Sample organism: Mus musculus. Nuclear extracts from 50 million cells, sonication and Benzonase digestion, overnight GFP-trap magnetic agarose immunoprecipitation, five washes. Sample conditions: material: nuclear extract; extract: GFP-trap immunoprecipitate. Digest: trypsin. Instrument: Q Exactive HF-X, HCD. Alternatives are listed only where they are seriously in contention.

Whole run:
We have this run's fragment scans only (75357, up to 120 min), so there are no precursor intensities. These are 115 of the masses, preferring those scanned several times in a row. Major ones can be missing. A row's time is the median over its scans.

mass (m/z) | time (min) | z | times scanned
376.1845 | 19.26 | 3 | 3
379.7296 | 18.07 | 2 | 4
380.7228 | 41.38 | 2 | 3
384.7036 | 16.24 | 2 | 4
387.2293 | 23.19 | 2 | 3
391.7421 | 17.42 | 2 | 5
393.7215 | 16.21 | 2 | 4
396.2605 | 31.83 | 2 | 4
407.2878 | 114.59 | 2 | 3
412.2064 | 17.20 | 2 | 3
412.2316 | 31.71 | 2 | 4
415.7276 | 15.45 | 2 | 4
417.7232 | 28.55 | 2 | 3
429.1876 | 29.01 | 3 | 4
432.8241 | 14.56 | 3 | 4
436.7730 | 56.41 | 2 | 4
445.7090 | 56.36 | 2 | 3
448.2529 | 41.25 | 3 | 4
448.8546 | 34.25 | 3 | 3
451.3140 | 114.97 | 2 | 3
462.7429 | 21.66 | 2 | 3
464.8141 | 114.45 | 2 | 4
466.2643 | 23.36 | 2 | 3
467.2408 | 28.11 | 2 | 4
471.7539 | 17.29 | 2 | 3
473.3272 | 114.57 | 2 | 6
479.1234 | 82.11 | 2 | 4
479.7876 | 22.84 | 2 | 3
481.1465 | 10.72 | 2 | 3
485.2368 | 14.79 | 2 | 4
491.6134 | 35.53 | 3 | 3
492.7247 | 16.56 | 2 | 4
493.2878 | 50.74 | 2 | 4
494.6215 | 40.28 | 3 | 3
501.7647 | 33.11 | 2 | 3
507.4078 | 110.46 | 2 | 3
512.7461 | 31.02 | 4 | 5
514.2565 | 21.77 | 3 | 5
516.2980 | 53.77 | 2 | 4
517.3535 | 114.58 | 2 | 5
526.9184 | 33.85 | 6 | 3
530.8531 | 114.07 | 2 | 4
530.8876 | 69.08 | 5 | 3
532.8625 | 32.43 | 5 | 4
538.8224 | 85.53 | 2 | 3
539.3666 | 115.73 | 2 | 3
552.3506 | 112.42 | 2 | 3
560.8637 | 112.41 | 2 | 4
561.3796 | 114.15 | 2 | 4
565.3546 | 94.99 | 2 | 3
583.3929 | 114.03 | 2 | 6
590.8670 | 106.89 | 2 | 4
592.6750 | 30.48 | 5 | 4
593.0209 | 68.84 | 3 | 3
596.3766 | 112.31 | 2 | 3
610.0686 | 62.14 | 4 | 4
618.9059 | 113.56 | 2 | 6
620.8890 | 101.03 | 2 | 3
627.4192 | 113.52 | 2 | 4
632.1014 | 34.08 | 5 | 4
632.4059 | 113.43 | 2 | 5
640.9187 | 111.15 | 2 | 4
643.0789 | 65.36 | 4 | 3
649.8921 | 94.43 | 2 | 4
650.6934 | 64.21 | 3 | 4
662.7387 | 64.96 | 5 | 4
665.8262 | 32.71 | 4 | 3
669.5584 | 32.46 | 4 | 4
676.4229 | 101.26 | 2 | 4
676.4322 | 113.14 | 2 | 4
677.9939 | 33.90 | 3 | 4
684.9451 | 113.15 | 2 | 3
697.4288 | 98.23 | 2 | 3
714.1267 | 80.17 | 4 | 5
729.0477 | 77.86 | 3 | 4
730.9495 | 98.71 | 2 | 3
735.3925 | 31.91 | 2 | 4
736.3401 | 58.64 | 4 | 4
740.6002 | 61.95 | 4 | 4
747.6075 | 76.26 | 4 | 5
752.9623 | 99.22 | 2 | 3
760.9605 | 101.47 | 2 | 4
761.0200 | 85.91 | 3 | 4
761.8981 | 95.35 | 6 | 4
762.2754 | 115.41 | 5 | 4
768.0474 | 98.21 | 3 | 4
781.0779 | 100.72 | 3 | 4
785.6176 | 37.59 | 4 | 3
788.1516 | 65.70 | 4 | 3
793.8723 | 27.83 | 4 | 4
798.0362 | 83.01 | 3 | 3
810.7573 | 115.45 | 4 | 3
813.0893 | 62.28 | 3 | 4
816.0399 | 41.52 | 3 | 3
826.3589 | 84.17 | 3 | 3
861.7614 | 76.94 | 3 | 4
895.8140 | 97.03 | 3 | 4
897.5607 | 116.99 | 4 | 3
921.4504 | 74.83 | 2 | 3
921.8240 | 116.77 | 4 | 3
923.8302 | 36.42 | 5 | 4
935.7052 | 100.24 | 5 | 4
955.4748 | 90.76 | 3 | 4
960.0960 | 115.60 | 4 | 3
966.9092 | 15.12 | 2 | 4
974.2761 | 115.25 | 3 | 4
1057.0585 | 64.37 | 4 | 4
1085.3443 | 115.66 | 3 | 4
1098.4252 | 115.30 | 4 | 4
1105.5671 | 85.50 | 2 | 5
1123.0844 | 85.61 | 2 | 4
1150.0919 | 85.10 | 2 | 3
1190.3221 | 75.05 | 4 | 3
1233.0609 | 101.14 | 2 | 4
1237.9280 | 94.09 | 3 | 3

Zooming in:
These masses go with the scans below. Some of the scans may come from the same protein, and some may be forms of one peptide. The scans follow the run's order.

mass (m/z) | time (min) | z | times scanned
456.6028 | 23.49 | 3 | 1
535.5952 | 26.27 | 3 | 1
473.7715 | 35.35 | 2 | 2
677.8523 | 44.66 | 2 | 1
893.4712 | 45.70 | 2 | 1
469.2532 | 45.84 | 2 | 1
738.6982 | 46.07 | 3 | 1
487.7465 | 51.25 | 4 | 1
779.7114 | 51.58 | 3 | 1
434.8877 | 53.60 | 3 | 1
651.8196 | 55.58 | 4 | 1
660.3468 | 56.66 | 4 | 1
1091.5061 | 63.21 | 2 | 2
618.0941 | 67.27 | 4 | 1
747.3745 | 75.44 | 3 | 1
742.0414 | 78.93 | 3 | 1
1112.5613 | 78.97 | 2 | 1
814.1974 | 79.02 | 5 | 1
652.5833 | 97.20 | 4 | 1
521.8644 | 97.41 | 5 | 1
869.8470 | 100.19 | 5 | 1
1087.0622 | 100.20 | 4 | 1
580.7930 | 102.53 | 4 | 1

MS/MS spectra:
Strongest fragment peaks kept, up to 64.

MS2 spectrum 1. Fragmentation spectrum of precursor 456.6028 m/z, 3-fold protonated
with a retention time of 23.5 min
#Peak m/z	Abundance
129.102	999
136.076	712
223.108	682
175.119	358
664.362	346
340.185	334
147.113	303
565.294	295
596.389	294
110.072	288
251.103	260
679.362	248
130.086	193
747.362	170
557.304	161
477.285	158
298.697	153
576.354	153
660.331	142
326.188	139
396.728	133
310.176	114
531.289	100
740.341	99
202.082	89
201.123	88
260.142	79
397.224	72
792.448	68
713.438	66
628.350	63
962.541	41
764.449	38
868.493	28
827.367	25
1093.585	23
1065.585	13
Peptide: HRVTGQIVAMKK
Conf.: 99%
Protein: Cyclin-dependent kinase 1 (Cdk1, P11440)
Annotated peaks: imm. H = 110.07 | y1-H2O = 129.10 | y1-NH3 = 130.09 | y1 = 147.11 | b6^2+ = 340.19 | b7^2+ = 396.73 | y4 = 477.29 | y5 = 576.35 | b6 = 679.36 | a7 = 764.45 | b7 = 792.45 | b10 = 1093.59

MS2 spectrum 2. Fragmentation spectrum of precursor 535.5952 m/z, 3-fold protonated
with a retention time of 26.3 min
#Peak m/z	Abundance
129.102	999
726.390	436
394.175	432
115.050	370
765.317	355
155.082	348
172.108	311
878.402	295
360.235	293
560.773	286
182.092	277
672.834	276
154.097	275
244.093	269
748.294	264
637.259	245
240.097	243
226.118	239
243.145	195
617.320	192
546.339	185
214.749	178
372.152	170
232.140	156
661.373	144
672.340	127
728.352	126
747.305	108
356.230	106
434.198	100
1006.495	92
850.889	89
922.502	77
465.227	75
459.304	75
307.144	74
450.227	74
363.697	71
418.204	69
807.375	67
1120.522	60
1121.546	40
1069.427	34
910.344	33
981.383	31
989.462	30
Peptide: GGEQINKIQQDSGCK
Conf.: 99%
Protein: Far upstream element-binding protein 2 (Khsrp, Q3U0V1)
Annotated peaks: b2 = 115.05 | y1-H2O = 129.10 | internal NK = 243.15 | b3 = 244.09 | y3 = 307.14 | internal INK = 356.23 | b4 = 372.15 | y4 = 394.18 | y10^2+ = 560.77 | y11^2+ = 617.32 | y6 = 637.26 | y12-H2O^2+ = 672.34 | y12-NH3^2+ = 672.83 | y7-H2O = 747.31 | y7-NH3 = 748.29 | y7 = 765.32 | y8 = 878.40 | y9-NH3 = 989.46 | y9 = 1006.50 | y10 = 1120.52

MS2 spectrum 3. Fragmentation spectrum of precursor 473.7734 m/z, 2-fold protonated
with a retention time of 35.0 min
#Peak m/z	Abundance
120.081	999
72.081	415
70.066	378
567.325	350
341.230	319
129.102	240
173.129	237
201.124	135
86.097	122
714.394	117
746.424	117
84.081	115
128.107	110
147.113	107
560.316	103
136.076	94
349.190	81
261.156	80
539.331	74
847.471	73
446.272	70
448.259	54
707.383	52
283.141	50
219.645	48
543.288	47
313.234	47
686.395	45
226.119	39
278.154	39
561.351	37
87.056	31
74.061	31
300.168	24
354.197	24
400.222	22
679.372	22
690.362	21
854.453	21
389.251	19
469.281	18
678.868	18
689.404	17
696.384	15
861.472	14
Peptide: VTGQIVAMK
Conf.: 99%
Protein: Cyclin-dependent kinase 1 (Cdk1, P11440)
Annotated peaks: imm. V = 72.08 | imm. T = 74.06 | imm. K-NH3 = 84.08 | imm. L/I = 86.10 | y1-H2O = 129.10 | y1 = 147.11 | a2 = 173.13 | b2 = 201.12 | y2 = 278.15 | y3 = 349.19 | internal TGQI = 400.22 | y4 = 448.26 | y6 = 689.40 | y7 = 746.42 | y8 = 847.47
Probable second peptide in the scan: RALPEFFNGKNK/3 at m/z 474.26, with y2 = 261.16 | b3 = 341.23 | y3 = 389.25 | y4 = 446.27 | y5 = 560.32 | b5 = 567.33 | y6 = 707.38 | b6 = 714.39 | y7 = 854.45

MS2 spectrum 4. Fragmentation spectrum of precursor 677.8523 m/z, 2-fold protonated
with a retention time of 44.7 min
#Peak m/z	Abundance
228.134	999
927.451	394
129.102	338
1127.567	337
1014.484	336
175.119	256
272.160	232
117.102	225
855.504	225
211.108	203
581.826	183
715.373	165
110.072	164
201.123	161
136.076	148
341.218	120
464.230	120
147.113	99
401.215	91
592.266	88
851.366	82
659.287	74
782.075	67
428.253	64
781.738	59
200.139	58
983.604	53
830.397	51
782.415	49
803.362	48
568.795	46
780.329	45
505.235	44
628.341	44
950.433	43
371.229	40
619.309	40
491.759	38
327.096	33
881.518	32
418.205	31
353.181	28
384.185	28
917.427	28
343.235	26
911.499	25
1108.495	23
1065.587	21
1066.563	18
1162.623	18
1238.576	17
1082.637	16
Peptide: VQISPDSGGLPER
Conf.: 99%
Protein: Far upstream element-binding protein 2 (Khsrp, Q3U0V1)
Annotated peaks: y1 = 175.12 | a2 = 200.14 | internal IS = 201.12 | b2-NH3 = 211.11 | b2 = 228.13 | b3 = 341.22 | y3-NH3 = 384.19 | y3 = 401.22 | b4 = 428.25 | y9^2+ = 464.23 | y12-H2O^2+ = 619.31 | y6 = 628.34 | y7 = 715.37 | y8 = 830.40 | y9 = 927.45 | y10 = 1014.48 | y11 = 1127.57

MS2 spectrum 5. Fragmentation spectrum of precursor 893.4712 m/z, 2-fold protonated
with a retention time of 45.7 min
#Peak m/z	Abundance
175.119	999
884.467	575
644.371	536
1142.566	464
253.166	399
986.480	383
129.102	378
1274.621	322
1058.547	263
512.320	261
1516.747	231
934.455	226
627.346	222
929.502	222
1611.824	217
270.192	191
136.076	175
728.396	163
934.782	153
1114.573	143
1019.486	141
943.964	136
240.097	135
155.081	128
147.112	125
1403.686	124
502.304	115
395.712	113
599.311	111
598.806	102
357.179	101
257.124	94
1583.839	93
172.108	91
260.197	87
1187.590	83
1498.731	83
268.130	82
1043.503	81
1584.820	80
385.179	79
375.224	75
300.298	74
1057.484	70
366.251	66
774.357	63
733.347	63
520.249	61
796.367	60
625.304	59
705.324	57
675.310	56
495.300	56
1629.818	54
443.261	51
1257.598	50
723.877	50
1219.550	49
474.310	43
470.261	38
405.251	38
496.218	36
Peptide: IRLESEEEGVPSTAIR
Conf.: 99%
Protein: Cyclin-dependent kinase 1 (Cdk1, P11440)
Annotated peaks: y1 = 175.12 | b2-NH3 = 253.17 | b2 = 270.19 | internal PSTA = 357.18 | b3-NH3 = 366.25 | y4-NH3 = 443.26 | internal PSTAI = 470.26 | b4 = 512.32 | y6-NH3 = 627.35 | y6 = 644.37 | b6 = 728.40 | precursor-H2O^2+ = 884.47 | y9 = 929.50 | b8 = 986.48 | b9 = 1043.50 | y10 = 1058.55 | a10 = 1114.57 | b10 = 1142.57 | y11 = 1187.59 | y12-NH3 = 1257.60 | y12 = 1274.62 | b14 = 1498.73 | y14 = 1516.75 | b15 = 1611.82

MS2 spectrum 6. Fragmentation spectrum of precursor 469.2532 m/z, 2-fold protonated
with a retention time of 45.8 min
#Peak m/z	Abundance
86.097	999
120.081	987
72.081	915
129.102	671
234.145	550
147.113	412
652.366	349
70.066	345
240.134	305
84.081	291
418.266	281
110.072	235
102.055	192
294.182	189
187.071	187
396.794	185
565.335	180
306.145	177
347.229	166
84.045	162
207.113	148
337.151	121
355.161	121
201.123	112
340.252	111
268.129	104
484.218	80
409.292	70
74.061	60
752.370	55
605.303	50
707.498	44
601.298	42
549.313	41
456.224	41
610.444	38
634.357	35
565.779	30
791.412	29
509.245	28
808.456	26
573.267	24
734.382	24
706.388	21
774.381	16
Peptide: EGVSFAISK
Conf.: 99%
Protein: SWI/SNF-related matrix-associated actin-dependent regulator of chromatin subfamily A-like protein 1 (Smarcal1, Q8BJL0)
Annotated peaks: imm. V = 72.08 | imm. E-H2O = 84.05 | imm. K-NH3 = 84.08 | imm. L/I = 86.10 | a1 = 102.06 | imm. F = 120.08 | y1-H2O = 129.10 | y1 = 147.11 | b2 = 187.07 | y4-NH3^2+ = 201.12 | y2 = 234.15 | b3-H2O = 268.13 | internal SFA = 306.15 | y3 = 347.23 | b4-H2O = 355.16 | y4 = 418.27 | y5 = 565.34 | b6-H2O = 573.27 | y6-H2O = 634.36 | y6 = 652.37 | y8 = 808.46

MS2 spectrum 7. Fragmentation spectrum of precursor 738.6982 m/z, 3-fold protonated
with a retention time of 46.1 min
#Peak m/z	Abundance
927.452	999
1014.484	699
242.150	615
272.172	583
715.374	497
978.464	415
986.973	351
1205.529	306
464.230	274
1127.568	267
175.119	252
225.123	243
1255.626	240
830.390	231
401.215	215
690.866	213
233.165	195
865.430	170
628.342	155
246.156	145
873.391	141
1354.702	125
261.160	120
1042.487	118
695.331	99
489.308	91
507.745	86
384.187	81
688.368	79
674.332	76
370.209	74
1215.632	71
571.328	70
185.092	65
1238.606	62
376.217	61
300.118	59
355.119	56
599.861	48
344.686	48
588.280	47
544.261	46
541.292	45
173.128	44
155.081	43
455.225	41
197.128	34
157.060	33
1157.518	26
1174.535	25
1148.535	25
Against scan 4, the neutral mass is about 859.38 Da heavier. Recurring here: that scan's y1, y3, y6, y7, y9, y9^2+, y10 and y11.
Peptide: IQQDSGCKVQISPDSGGLPER
Conf.: 99%
Protein: Far upstream element-binding protein 2 (Khsrp, Q3U0V1)
Annotated peaks: y1 = 175.12 | internal SP = 185.09 | b2-NH3 = 225.12 | b2 = 242.15 | internal SPD = 300.12 | b3 = 370.21 | y3-NH3 = 384.19 | y3 = 401.22 | y9-H2O^2+ = 455.23 | y9^2+ = 464.23 | y10^2+ = 507.75 | b10^2+ = 544.26 | y6 = 628.34 | y7 = 715.37 | y17^2+ = 865.43 | y9 = 927.45 | y19-NH3^2+ = 978.46 | y19^2+ = 986.97 | y10 = 1014.48 | y20-NH3^2+ = 1042.49 | y11 = 1127.57 | y12-NH3 = 1238.61 | y12 = 1255.63 | y13 = 1354.70

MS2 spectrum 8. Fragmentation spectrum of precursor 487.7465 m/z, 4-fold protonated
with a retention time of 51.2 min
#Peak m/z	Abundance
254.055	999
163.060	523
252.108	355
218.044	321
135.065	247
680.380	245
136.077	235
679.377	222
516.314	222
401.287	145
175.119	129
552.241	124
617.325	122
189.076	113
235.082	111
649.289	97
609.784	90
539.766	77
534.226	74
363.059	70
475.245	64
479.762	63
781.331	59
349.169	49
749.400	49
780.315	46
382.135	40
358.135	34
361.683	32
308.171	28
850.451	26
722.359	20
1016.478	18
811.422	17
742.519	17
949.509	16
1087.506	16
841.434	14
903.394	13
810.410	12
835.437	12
Peptide: MALKHPYFDDLDNQIK
Conf.: 60%
Protein: Cyclin-dependent kinase 1 (Cdk1, P11440), if the peptide is right
Annotated peaks: imm. Y = 136.08 | b10^2+ = 609.78 | y5 = 617.33 | b7 = 841.43
Probable second peptide in the scan: VAHEDPMYDIIR/3 at m/z 486.91, with y1 = 175.12 | b3 = 308.17 | y3 = 401.29 | y4 = 516.31 | b5 = 552.24 | b6 = 649.29 | y5 = 679.38

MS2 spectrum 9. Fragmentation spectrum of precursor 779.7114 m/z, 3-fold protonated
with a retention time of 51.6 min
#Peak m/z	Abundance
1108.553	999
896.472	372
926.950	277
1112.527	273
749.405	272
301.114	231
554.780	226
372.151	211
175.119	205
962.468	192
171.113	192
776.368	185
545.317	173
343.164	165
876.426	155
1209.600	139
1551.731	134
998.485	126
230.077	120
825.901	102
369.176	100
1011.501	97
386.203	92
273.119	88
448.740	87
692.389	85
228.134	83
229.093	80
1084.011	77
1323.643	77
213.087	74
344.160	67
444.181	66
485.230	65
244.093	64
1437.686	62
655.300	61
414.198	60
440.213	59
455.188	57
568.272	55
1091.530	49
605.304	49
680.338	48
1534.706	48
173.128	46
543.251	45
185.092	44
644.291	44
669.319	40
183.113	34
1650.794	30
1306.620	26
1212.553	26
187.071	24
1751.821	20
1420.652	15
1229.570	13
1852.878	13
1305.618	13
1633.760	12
Peptide: IGGDAATTVNNNTPDFGFGGQKR
Conf.: 99%
Protein: Far upstream element-binding protein 2 (Khsrp, Q3U0V1)
Annotated peaks: b2 = 171.11 | y1 = 175.12 | internal PD-CO = 185.09 | internal DA = 187.07 | internal PD = 213.09 | b3 = 228.13 | internal NN = 229.09 | internal GGD = 230.08 | internal GDA = 244.09 | internal GGDA = 301.11 | b4 = 343.16 | a5 = 386.20 | b5 = 414.20 | internal NNNT = 444.18 | y8^2+ = 448.74 | b6 = 485.23 | y5 = 545.32 | y10^2+ = 554.78 | b7-H2O = 568.27 | y11^2+ = 605.30 | b8-H2O = 669.32 | y6 = 692.39 | y7 = 749.41 | y14^2+ = 776.37 | y15^2+ = 825.90 | y16^2+ = 876.43 | y8 = 896.47 | y17^2+ = 926.95 | y18^2+ = 962.47 | y9 = 1011.50 | y21^2+ = 1084.01 | y10-NH3 = 1091.53 | y10 = 1108.55 | y22^2+ = 1112.53 | y11 = 1209.60 | b13-NH3 = 1212.55 | b13 = 1229.57 | y12-NH3 = 1306.62 | y12 = 1323.64 | y13-NH3 = 1420.65 | y13 = 1437.69 | y14-NH3 = 1534.71 | y14 = 1551.73 | y15-NH3 = 1633.76 | y15 = 1650.79 | y17 = 1852.88

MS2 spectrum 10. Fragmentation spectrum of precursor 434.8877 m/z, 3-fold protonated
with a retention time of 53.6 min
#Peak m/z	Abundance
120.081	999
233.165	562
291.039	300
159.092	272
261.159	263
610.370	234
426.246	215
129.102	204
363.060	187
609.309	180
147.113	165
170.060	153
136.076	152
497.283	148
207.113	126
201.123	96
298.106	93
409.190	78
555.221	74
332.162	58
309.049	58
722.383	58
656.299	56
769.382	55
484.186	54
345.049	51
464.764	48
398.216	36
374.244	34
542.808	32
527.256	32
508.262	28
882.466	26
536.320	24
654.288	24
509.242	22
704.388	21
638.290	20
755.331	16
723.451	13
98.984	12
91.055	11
Peptide: WSFLLEEHNK
Conf.: 99%
Protein: SWI/SNF-related matrix-associated actin-dependent regulator of chromatin subfamily A-like protein 1 (Smarcal1, Q8BJL0)
Annotated peaks: imm. F = 120.08 | y1-H2O = 129.10 | y1 = 147.11 | imm. W = 159.09 | y3 = 398.22 | y4-H2O = 509.24 | y4 = 527.26 | y5-H2O = 638.29 | y5 = 656.30 | y6 = 769.38 | y7 = 882.47
Probable second peptide in the scan: FLLAPPGR/2 at m/z 435.76, with b2 = 261.16 | b3 = 374.24 | y4 = 426.25 | y5 = 497.28 | y6 = 610.37 | y7 = 723.45

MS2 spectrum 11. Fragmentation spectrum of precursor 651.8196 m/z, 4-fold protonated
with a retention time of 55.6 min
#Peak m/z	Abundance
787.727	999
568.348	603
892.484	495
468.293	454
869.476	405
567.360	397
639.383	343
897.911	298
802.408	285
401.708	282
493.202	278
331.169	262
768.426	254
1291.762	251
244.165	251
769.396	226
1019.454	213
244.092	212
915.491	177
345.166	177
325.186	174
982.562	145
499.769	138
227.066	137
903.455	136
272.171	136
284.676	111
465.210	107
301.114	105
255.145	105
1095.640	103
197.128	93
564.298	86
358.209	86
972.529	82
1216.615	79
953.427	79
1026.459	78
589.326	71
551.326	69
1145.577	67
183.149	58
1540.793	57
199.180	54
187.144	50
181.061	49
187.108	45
Peptide: DQGGFGDRNEYGSRVGGGIDVPVPR
Conf.: 60%
Protein: Far upstream element-binding protein 2 (Khsrp, Q3U0V1), if the peptide is right
Annotated peaks: b2-NH3 = 227.07 | b2 = 244.09 | y2-NH3 = 255.15 | y2 = 272.17 | b3 = 301.11 | y4 = 468.29 | y5 = 567.36 | y23^3+ = 787.73 | y9-NH3 = 892.48 | b19-NH3^2+ = 953.43 | b20^2+ = 1019.45

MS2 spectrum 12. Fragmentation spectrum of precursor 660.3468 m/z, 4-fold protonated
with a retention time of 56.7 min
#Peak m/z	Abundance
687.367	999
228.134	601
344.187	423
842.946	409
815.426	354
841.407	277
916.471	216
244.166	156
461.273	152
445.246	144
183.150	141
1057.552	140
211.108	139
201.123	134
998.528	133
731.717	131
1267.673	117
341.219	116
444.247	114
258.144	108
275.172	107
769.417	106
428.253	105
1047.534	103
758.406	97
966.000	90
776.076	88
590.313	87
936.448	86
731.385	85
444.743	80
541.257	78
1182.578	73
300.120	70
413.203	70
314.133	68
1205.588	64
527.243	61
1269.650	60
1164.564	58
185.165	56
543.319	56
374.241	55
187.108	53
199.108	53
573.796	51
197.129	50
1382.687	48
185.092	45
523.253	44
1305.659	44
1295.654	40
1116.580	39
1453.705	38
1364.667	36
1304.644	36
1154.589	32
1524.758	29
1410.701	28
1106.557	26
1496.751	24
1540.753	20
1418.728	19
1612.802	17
Compared with scan 4, the neutral mass is about 1283.67 Da heavier. Recurring here: scan 4's b2, b3 and b4.
Peptide: VQISPDSGGLPERSVSLTGAPESVQK
Conf.: 99%
Protein: Far upstream element-binding protein 2 (Khsrp, Q3U0V1)
Annotated peaks: internal SP = 185.09 | internal SV = 187.11 | internal IS = 201.12 | b2-NH3 = 211.11 | b2 = 228.13 | y2-NH3 = 258.14 | y2 = 275.17 | internal SPD = 300.12 | internal PES = 314.13 | b3 = 341.22 | y6^2+ = 344.19 | y3 = 374.24 | internal ISPD = 413.20 | b4 = 428.25 | y4-NH3 = 444.25 | y4 = 461.27 | internal PDSGGL = 527.24 | y5 = 590.31 | y6 = 687.37 | y7 = 758.41 | y8 = 815.43 | b9 = 841.41 | y16^2+ = 842.95 | y9 = 916.47 | y21^2+ = 1057.55 | y11 = 1116.58

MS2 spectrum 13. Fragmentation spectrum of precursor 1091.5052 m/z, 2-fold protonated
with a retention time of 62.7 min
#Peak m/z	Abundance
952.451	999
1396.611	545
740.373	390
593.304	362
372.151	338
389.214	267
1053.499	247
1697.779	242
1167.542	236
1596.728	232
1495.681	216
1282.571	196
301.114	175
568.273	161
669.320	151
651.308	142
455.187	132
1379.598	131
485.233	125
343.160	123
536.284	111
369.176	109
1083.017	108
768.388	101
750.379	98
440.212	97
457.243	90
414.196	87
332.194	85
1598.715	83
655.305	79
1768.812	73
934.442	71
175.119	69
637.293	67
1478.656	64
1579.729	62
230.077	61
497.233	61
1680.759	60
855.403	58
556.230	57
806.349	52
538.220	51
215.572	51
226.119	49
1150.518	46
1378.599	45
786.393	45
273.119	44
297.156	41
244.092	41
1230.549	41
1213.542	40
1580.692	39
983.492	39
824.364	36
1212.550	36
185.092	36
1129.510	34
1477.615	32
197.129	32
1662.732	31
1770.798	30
Compared with scan 9, the neutral mass is about 155.12 Da lighter. The peaks in common include that scan's b4, b5 and b6. Moved by the same mass: scan 9's y13 to 1282.57 (y12 here), y14 to 1396.61 (y13 here), y15 to 1495.68 (y14 here), y17 to 1697.78 (y16 here).
Peptide: IGGDAATTVNN[Deamidated]NTPDFGFGGQK
Conf.: 98%
Protein: Far upstream element-binding protein 2 (Khsrp, Q3U0V1)
Annotated peaks: internal NN[Deamidated] = 230.08 | internal GDA = 244.09 | internal GGDA = 301.11 | y3 = 332.19 | b4 = 343.16 | y4 = 389.21 | b5 = 414.20 | a6 = 457.24 | b6 = 485.23 | y5 = 536.28 | b7-H2O = 568.27 | y6 = 593.30 | b8-H2O = 669.32 | y7 = 740.37 | b9-H2O = 768.39 | b9 = 786.39 | y8 = 855.40 | y9-H2O = 934.44 | y9 = 952.45 | y10 = 1053.50 | b12 = 1129.51 | y11-NH3 = 1150.52 | y11 = 1167.54 | b13-H2O = 1212.55 | b13-NH3 = 1213.54 | b13 = 1230.55 | y12 = 1282.57 | y13-H2O = 1378.60 | y13-NH3 = 1379.60 | y13 = 1396.61 | y14-NH3 = 1478.66 | y14 = 1495.68 | y15 = 1596.73 | y16-NH3 = 1680.76 | y16 = 1697.78 | y17 = 1768.81

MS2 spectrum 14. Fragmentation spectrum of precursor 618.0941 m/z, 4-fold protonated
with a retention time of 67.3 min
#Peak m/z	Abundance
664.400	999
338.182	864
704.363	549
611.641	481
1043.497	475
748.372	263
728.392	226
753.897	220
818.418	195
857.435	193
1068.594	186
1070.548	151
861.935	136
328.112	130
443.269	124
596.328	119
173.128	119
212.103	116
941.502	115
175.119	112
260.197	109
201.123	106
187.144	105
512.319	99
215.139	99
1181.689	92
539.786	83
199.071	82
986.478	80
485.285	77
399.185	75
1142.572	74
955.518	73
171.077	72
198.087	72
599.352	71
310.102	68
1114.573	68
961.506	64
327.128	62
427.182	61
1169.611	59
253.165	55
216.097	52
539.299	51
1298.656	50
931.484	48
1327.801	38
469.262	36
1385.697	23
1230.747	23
Relative to scan 5, this peptide measures about 683.42 Da heavier. Shared peaks include that scan's b4, b6, b8, b9 and b10. Moved by the same mass: scan 5's y6 to 1327.80 (y12 here).
Peptide: IRLESEEEGVPSTAIREISLLK
Conf.: 90%
Protein: Cyclin-dependent kinase 1 (Cdk1, P11440)
Annotated peaks: y3^2+ = 187.14 | b2-NH3 = 253.17 | y2 = 260.20 | y12^3+ = 443.27 | b4 = 512.32 | b5 = 599.35 | y12^2+ = 664.40 | b6 = 728.39 | b7 = 857.44 | b8 = 986.48 | b9 = 1043.50 | a10 = 1114.57 | b10 = 1142.57 | y11 = 1230.75 | y12 = 1327.80

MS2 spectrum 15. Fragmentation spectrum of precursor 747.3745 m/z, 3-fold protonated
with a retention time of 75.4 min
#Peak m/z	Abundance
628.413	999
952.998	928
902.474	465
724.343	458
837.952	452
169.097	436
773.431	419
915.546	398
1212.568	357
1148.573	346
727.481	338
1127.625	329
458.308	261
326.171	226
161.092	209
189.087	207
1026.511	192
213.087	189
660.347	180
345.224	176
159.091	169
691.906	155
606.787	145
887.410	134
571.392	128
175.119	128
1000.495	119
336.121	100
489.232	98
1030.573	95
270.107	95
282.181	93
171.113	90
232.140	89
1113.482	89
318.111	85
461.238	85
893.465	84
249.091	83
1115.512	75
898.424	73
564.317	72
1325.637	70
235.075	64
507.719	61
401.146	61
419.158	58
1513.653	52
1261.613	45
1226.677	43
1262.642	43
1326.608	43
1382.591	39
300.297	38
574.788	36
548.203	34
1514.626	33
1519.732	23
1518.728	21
Peptide: TSM[Oxidation]TEEYRVPDGMVGLIIGR
Conf.: 99%
Protein: Far upstream element-binding protein 2 (Khsrp, Q3U0V1)
Annotated peaks: a2 = 161.09 | internal GL = 171.11 | y1 = 175.12 | b2 = 189.09 | internal PD = 213.09 | y2 = 232.14 | internal SM[Oxidation] = 235.08 | internal M[Oxidation]T = 249.09 | internal PDG = 270.11 | b3-H2O = 318.11 | b3 = 336.12 | y3 = 345.22 | internal PDGM = 401.15 | b4-H2O = 419.16 | y4 = 458.31 | b5-H2O = 548.20 | y11^2+ = 564.32 | y5 = 571.39 | y6 = 628.41 | y13^2+ = 691.91 | y7 = 727.48 | y14^2+ = 773.43 | y15^2+ = 837.95 | y16-H2O^2+ = 893.47 | y16^2+ = 902.47 | y9 = 915.55 | y17^2+ = 953.00 | y18^2+ = 1026.51 | y10 = 1030.57 | b9 = 1113.48 | y11 = 1127.63 | b12 = 1382.59

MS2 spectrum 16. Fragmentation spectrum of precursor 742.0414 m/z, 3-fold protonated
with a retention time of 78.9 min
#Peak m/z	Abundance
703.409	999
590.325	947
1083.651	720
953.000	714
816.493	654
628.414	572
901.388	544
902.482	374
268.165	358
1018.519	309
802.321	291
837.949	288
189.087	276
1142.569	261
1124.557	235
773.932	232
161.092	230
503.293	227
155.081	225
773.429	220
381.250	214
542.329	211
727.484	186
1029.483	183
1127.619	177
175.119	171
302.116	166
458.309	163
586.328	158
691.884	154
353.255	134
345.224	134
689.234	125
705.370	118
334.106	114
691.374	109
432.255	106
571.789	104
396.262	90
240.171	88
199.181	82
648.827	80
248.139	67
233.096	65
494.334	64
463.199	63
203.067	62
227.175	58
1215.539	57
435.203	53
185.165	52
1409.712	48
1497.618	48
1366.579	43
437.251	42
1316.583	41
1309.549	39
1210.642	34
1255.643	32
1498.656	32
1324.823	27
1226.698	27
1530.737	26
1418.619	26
Against scan 15, the neutral mass is about 16.00 Da lighter. Shared peaks include scan 15's y4, y6, y7, y11, y14^2+, y15^2+, y16^2+ and y17^2+. Moved by the same mass, divided by the ion's charge: scan 15's b12 to 1366.58, y18^2+ to 1018.52.
Peptide: TSMTEEYRVPDGMVGLIIGR
Conf.: 99%
Protein: Far upstream element-binding protein 2 (Khsrp, Q3U0V1)
Annotated peaks: a2 = 161.09 | y1 = 175.12 | b2 = 189.09 | b3-H2O = 302.12 | y3 = 345.22 | y4 = 458.31 | y6 = 628.41 | y7 = 727.48 | y14^2+ = 773.43 | y14^2+ isotope = 773.93 | y15^2+ = 837.95 | y16^2+ = 902.48 | y17^2+ = 953.00 | y18^2+ = 1018.52 | y11 = 1127.62 | y12 = 1226.70 | b12 = 1366.58 | b13 = 1497.62

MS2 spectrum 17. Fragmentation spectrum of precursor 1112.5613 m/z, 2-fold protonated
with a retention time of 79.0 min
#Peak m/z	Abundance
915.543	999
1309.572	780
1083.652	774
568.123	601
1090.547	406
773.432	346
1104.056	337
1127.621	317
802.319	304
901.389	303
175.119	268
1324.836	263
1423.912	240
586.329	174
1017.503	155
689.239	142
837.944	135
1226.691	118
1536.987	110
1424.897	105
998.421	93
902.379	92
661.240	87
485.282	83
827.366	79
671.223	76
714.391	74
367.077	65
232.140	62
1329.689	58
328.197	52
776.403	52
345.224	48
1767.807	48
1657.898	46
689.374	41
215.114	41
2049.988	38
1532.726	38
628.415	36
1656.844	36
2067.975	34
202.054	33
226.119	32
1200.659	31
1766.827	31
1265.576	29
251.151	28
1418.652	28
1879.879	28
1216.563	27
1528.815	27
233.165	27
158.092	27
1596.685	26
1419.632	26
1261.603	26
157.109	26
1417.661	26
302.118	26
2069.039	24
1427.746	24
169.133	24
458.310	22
Same neutral mass as scan 16, at another charge and at about the same time. The peaks in common include that scan's y1, y3, y4, y6, y11, y12, y14^2+ and y15^2+.
Peptide: TSMTEEYRVPDGMVGLIIGR
Conf.: 99%
Protein: Far upstream element-binding protein 2 (Khsrp, Q3U0V1)
Annotated peaks: y1-H2O = 157.11 | y1-NH3 = 158.09 | y1 = 175.12 | y2-NH3 = 215.11 | y2 = 232.14 | b3-H2O = 302.12 | y3-NH3 = 328.20 | y3 = 345.22 | y4 = 458.31 | y6 = 628.42 | y14^2+ = 773.43 | b15^2+ = 827.37 | y15^2+ = 837.94 | y9 = 915.54 | b8 = 998.42 | y11 = 1127.62 | y12 = 1226.69 | b11 = 1309.57 | y14-NH3 = 1528.82 | b14 = 1596.69 | b17 = 1879.88 | b19 = 2049.99

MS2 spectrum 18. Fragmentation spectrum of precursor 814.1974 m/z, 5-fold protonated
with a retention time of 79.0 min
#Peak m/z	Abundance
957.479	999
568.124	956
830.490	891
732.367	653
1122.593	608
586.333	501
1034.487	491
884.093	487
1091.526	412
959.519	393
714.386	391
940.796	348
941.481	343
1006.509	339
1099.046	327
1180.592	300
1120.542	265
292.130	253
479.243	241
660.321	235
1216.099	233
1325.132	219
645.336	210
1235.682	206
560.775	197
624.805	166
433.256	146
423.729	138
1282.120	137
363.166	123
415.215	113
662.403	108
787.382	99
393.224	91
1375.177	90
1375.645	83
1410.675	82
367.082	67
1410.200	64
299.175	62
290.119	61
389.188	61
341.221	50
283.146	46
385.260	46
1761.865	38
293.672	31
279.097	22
Peptide: LYRPDSPQYQAVSMAYGEHLMQEHLYEPAGLVFAR
Conf.: 99%
Protein: Elongator complex protein 1 (Elp1, Q7TT37)
Annotated peaks: internal SMA = 290.12 | internal QY = 292.13 | internal AGLV = 341.22 | internal YQA = 363.17 | internal AVSM = 389.19 | y3 = 393.22 | b7^2+ = 415.22 | b3 = 433.26 | b8^2+ = 479.24 | b9^2+ = 560.78 | b10^2+ = 624.81 | b5 = 645.34 | b11^2+ = 660.32 | y6 = 662.40 | b6 = 732.37 | y20^3+ = 787.38 | y8 = 830.49 | b8 = 957.48 | y19^2+ = 1099.05 | b9 = 1120.54 | y10 = 1122.59 | y21^2+ = 1216.10 | y11 = 1235.68 | y23^2+ = 1325.13

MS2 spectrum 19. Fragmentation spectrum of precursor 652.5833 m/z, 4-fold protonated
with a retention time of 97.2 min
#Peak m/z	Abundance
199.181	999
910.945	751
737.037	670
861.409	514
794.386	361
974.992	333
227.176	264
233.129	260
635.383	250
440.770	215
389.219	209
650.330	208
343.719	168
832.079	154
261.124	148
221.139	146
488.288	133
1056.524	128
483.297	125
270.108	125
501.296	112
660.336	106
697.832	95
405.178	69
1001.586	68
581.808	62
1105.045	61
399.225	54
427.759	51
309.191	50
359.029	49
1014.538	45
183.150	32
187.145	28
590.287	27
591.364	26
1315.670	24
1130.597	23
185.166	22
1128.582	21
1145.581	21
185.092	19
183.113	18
Peptide: IIGDPYKVQQACEMVMDILRER
Conf.: 90%
Protein: Far upstream element-binding protein 2 (Khsrp, Q3U0V1)
Annotated peaks: a2 = 199.18 | b2 = 227.18 | internal PY-CO = 233.13 | internal PY = 261.12 | internal GDP = 270.11 | y5^2+ = 343.72 | internal PYK = 389.22 | b4 = 399.23 | internal PYKV = 488.29 | y9^2+ = 581.81 | y16^3+ = 650.33 | y11^2+ = 697.83 | y18^3+ = 737.04 | y20^3+ = 794.39 | y21^3+ = 832.08 | y14^2+ = 861.41 | y15^2+ = 910.95 | y16^2+ = 974.99 | y8-NH3 = 1014.54 | y17^2+ = 1056.52 | y18^2+ = 1105.05 | y9-NH3 = 1145.58

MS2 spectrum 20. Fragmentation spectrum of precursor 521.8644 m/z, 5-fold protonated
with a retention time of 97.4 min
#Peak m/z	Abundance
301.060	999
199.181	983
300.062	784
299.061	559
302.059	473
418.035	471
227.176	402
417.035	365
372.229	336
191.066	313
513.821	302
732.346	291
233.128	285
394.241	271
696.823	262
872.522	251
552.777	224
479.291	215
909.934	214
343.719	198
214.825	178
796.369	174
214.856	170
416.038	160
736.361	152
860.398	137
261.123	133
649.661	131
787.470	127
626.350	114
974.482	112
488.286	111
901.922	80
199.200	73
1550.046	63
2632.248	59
Peptide: IIGDPYKVQQACE[Dehydrated]M[Oxidation]VMDILRER
Conf.: 15%
Lower-ranked matches: IIGDPYKVQQACEM[Oxidation]VMD[Dehydrated]ILRER (prob. 10%); IIGDPYKVQQACE[Dehydrated]MVM[Oxidation]DILRER (prob. 10%)
The peaks do not settle the modification site.
Protein: Far upstream element-binding protein 2 (Khsrp, Q3U0V1), if the peptide is right
Annotated peaks, taking the likeliest candidate: a2 = 199.18 | b2 = 227.18 | y5^2+ = 343.72 | internal PYKV = 488.29 | y16^3+ = 649.66 | y11^2+ = 696.82 | y12^2+ = 732.35 | y18^3+ = 736.36 | y13^2+ = 796.37 | y14^2+ = 860.40 | y15^2+ = 909.93

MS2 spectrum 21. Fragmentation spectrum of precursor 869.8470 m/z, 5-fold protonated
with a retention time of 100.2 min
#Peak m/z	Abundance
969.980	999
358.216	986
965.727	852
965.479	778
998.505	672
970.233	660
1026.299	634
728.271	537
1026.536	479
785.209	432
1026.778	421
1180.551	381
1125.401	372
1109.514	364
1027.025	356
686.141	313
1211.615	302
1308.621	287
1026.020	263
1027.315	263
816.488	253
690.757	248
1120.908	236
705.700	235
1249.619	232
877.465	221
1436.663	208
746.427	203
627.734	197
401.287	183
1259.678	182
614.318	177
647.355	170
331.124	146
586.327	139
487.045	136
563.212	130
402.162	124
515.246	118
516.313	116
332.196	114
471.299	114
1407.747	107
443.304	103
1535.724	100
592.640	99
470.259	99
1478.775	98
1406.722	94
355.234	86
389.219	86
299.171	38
Peptide: MILIQDGSQNTNVDKPLRIIGDPYKVQQACEMVMDILR
Conf.: 90%
Protein: Far upstream element-binding protein 2 (Khsrp, Q3U0V1)
Annotated peaks: internal LIQ = 355.23 | b3 = 358.22 | internal PYK = 389.22 | y3 = 401.29 | a4 = 443.30 | internal LIQD = 470.26 | b4 = 471.30 | y4 = 516.31 | y5 = 647.36 | y6 = 746.43 | y7 = 877.47 | y9 = 1109.51 | y10 = 1180.55 | y33^3+ = 1249.62 | y11 = 1308.62 | y12 = 1436.66 | y13 = 1535.72

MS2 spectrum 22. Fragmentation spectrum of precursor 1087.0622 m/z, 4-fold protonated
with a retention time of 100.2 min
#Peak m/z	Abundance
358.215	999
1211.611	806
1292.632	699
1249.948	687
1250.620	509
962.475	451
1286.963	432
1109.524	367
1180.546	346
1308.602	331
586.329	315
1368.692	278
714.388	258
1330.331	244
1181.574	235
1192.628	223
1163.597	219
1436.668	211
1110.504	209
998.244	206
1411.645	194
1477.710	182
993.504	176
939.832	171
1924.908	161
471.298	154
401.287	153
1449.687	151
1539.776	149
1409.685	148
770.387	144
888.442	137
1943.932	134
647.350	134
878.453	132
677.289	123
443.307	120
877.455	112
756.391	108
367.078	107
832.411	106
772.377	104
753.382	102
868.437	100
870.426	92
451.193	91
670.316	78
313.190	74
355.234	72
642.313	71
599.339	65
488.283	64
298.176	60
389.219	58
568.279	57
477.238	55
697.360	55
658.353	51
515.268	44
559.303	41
Same neutral mass as scan 21, at another charge and at about the same time. Recurring here: scan 21's b4, y3, y5, y7, y9, y10, y11 and y12.
Peptide: MILIQDGSQNTNVDKPLRIIGDPYKVQQACEMVMDILR
Conf.: 90%
Protein: Far upstream element-binding protein 2 (Khsrp, Q3U0V1)
Annotated peaks: internal LIQ = 355.23 | b3 = 358.22 | internal PYK = 389.22 | y3 = 401.29 | a4 = 443.31 | b4 = 471.30 | internal PYKV = 488.28 | y5 = 647.35 | b6-NH3 = 697.36 | b6 = 714.39 | b7-H2O = 753.38 | y14^2+ = 832.41 | y7 = 877.46 | y16^2+ = 962.48 | y9 = 1109.52 | y10 = 1180.55 | y11 = 1308.60 | y12 = 1436.67

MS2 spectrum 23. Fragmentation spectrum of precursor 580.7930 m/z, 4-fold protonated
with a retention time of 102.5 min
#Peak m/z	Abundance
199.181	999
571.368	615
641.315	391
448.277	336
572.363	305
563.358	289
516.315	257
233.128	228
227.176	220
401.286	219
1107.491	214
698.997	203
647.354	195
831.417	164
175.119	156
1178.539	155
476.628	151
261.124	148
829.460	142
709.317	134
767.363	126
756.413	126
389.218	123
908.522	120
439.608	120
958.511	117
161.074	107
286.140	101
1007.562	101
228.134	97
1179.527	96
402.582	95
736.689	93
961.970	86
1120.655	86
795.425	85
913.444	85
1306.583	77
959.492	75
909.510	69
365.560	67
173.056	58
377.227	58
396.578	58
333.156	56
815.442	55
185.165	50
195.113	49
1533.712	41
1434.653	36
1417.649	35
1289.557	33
Compared with scan 19, the neutral mass is about 287.16 Da lighter. The peaks in common include that scan's b2. Shifted by that mass, divided by the ion's charge: that scan's y15^2+ to 767.36 (y13^2+ here), y16^2+ to 831.42 (y14^2+ here), y18^3+ to 641.32 (y16^3+ here).
Peptide: IIGDPYKVQQACE[Dehydrated]M[Oxidation]VMDILR
Conf.: 85%
Protein: Far upstream element-binding protein 2 (Khsrp, Q3U0V1)
Annotated peaks: internal GD = 173.06 | y1 = 175.12 | a2 = 199.18 | b2 = 227.18 | internal VQ = 228.13 | internal PY-CO = 233.13 | internal PY = 261.12 | internal IGD = 286.14 | internal PYK = 389.22 | y3 = 401.29 | y4 = 516.32 | y16^3+ = 641.32 | y5 = 647.35 | y12-NH3^2+ = 709.32 | y13^2+ = 767.36 | y7-CH4SO = 829.46 | y14^2+ = 831.42 | y9 = 1107.49 | y10 = 1178.54 | y11-NH3 = 1289.56 | y11 = 1306.58 | y12-NH3 = 1417.65 | y12 = 1434.65 | y13 = 1533.71

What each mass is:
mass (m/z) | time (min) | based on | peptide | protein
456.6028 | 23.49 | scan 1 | HRVTGQIVAMKK | Cdk1
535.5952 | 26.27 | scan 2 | GGEQINKIQQDSGCK | Khsrp
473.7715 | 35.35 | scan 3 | VTGQIVAMK | Cdk1
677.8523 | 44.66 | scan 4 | VQISPDSGGLPER | Khsrp
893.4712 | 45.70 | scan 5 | IRLESEEEGVPSTAIR | Cdk1
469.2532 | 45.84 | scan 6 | EGVSFAISK | Smarcal1
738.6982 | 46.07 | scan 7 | IQQDSGCKVQISPDSGGLPER | Khsrp
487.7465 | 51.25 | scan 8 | MALKHPYFDDLDNQIK (uncertain) | Cdk1, if the peptide is right
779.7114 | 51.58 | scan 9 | IGGDAATTVNNNTPDFGFGGQKR | Khsrp
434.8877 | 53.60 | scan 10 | WSFLLEEHNK | Smarcal1
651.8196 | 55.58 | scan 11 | DQGGFGDRNEYGSRVGGGIDVPVPR (uncertain) | Khsrp, if the peptide is right
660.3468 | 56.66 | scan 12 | VQISPDSGGLPERSVSLTGAPESVQK | Khsrp
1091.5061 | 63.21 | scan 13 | IGGDAATTVNN[Deamidated]NTPDFGFGGQK | Khsrp
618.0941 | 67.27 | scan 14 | IRLESEEEGVPSTAIREISLLK | Cdk1
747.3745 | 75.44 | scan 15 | TSM[Oxidation]TEEYRVPDGMVGLIIGR | Khsrp
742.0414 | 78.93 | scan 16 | TSMTEEYRVPDGMVGLIIGR | Khsrp
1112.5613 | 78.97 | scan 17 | TSMTEEYRVPDGMVGLIIGR | Khsrp
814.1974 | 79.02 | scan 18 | LYRPDSPQYQAVSMAYGEHLMQEHLYEPAGLVFAR | Elp1
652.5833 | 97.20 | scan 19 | IIGDPYKVQQACEMVMDILRER | Khsrp
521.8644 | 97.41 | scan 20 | IIGDPYKVQQACE[Dehydrated]M[Oxidation]VMDILRER (only a guess) | Khsrp, if the peptide is right
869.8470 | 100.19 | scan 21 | MILIQDGSQNTNVDKPLRIIGDPYKVQQACEMVMDILR | Khsrp
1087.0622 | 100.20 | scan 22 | MILIQDGSQNTNVDKPLRIIGDPYKVQQACEMVMDILR | Khsrp
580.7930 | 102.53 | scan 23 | IIGDPYKVQQACE[Dehydrated]M[Oxidation]VMDILR | Khsrp

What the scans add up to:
- Scans 1, 3, 5 and 14: 4 peptides of Cyclin-dependent kinase 1 (Cdk1, P11440). These scans cover residues 23-56 of its 297 residues. Scan 8 may belong here too.
- Scans 2, 4, 7, 9, 12, 13, 15, 16, 17, 19, 21, 22 and 23: 10 peptides of Far upstream element-binding protein 2 (Khsrp, Q3U0V1). These scans cover residues 89-111, 144-204 and 268-307 of its 748 residues. Scans 11 and 20 may belong here too.
- Scans 6 and 10: 2 peptides of SWI/SNF-related matrix-associated actin-dependent regulator of chromatin subfamily A-like protein 1 (Smarcal1, Q8BJL0). These scans cover residues 331-340 and 401-409 of its 910 residues.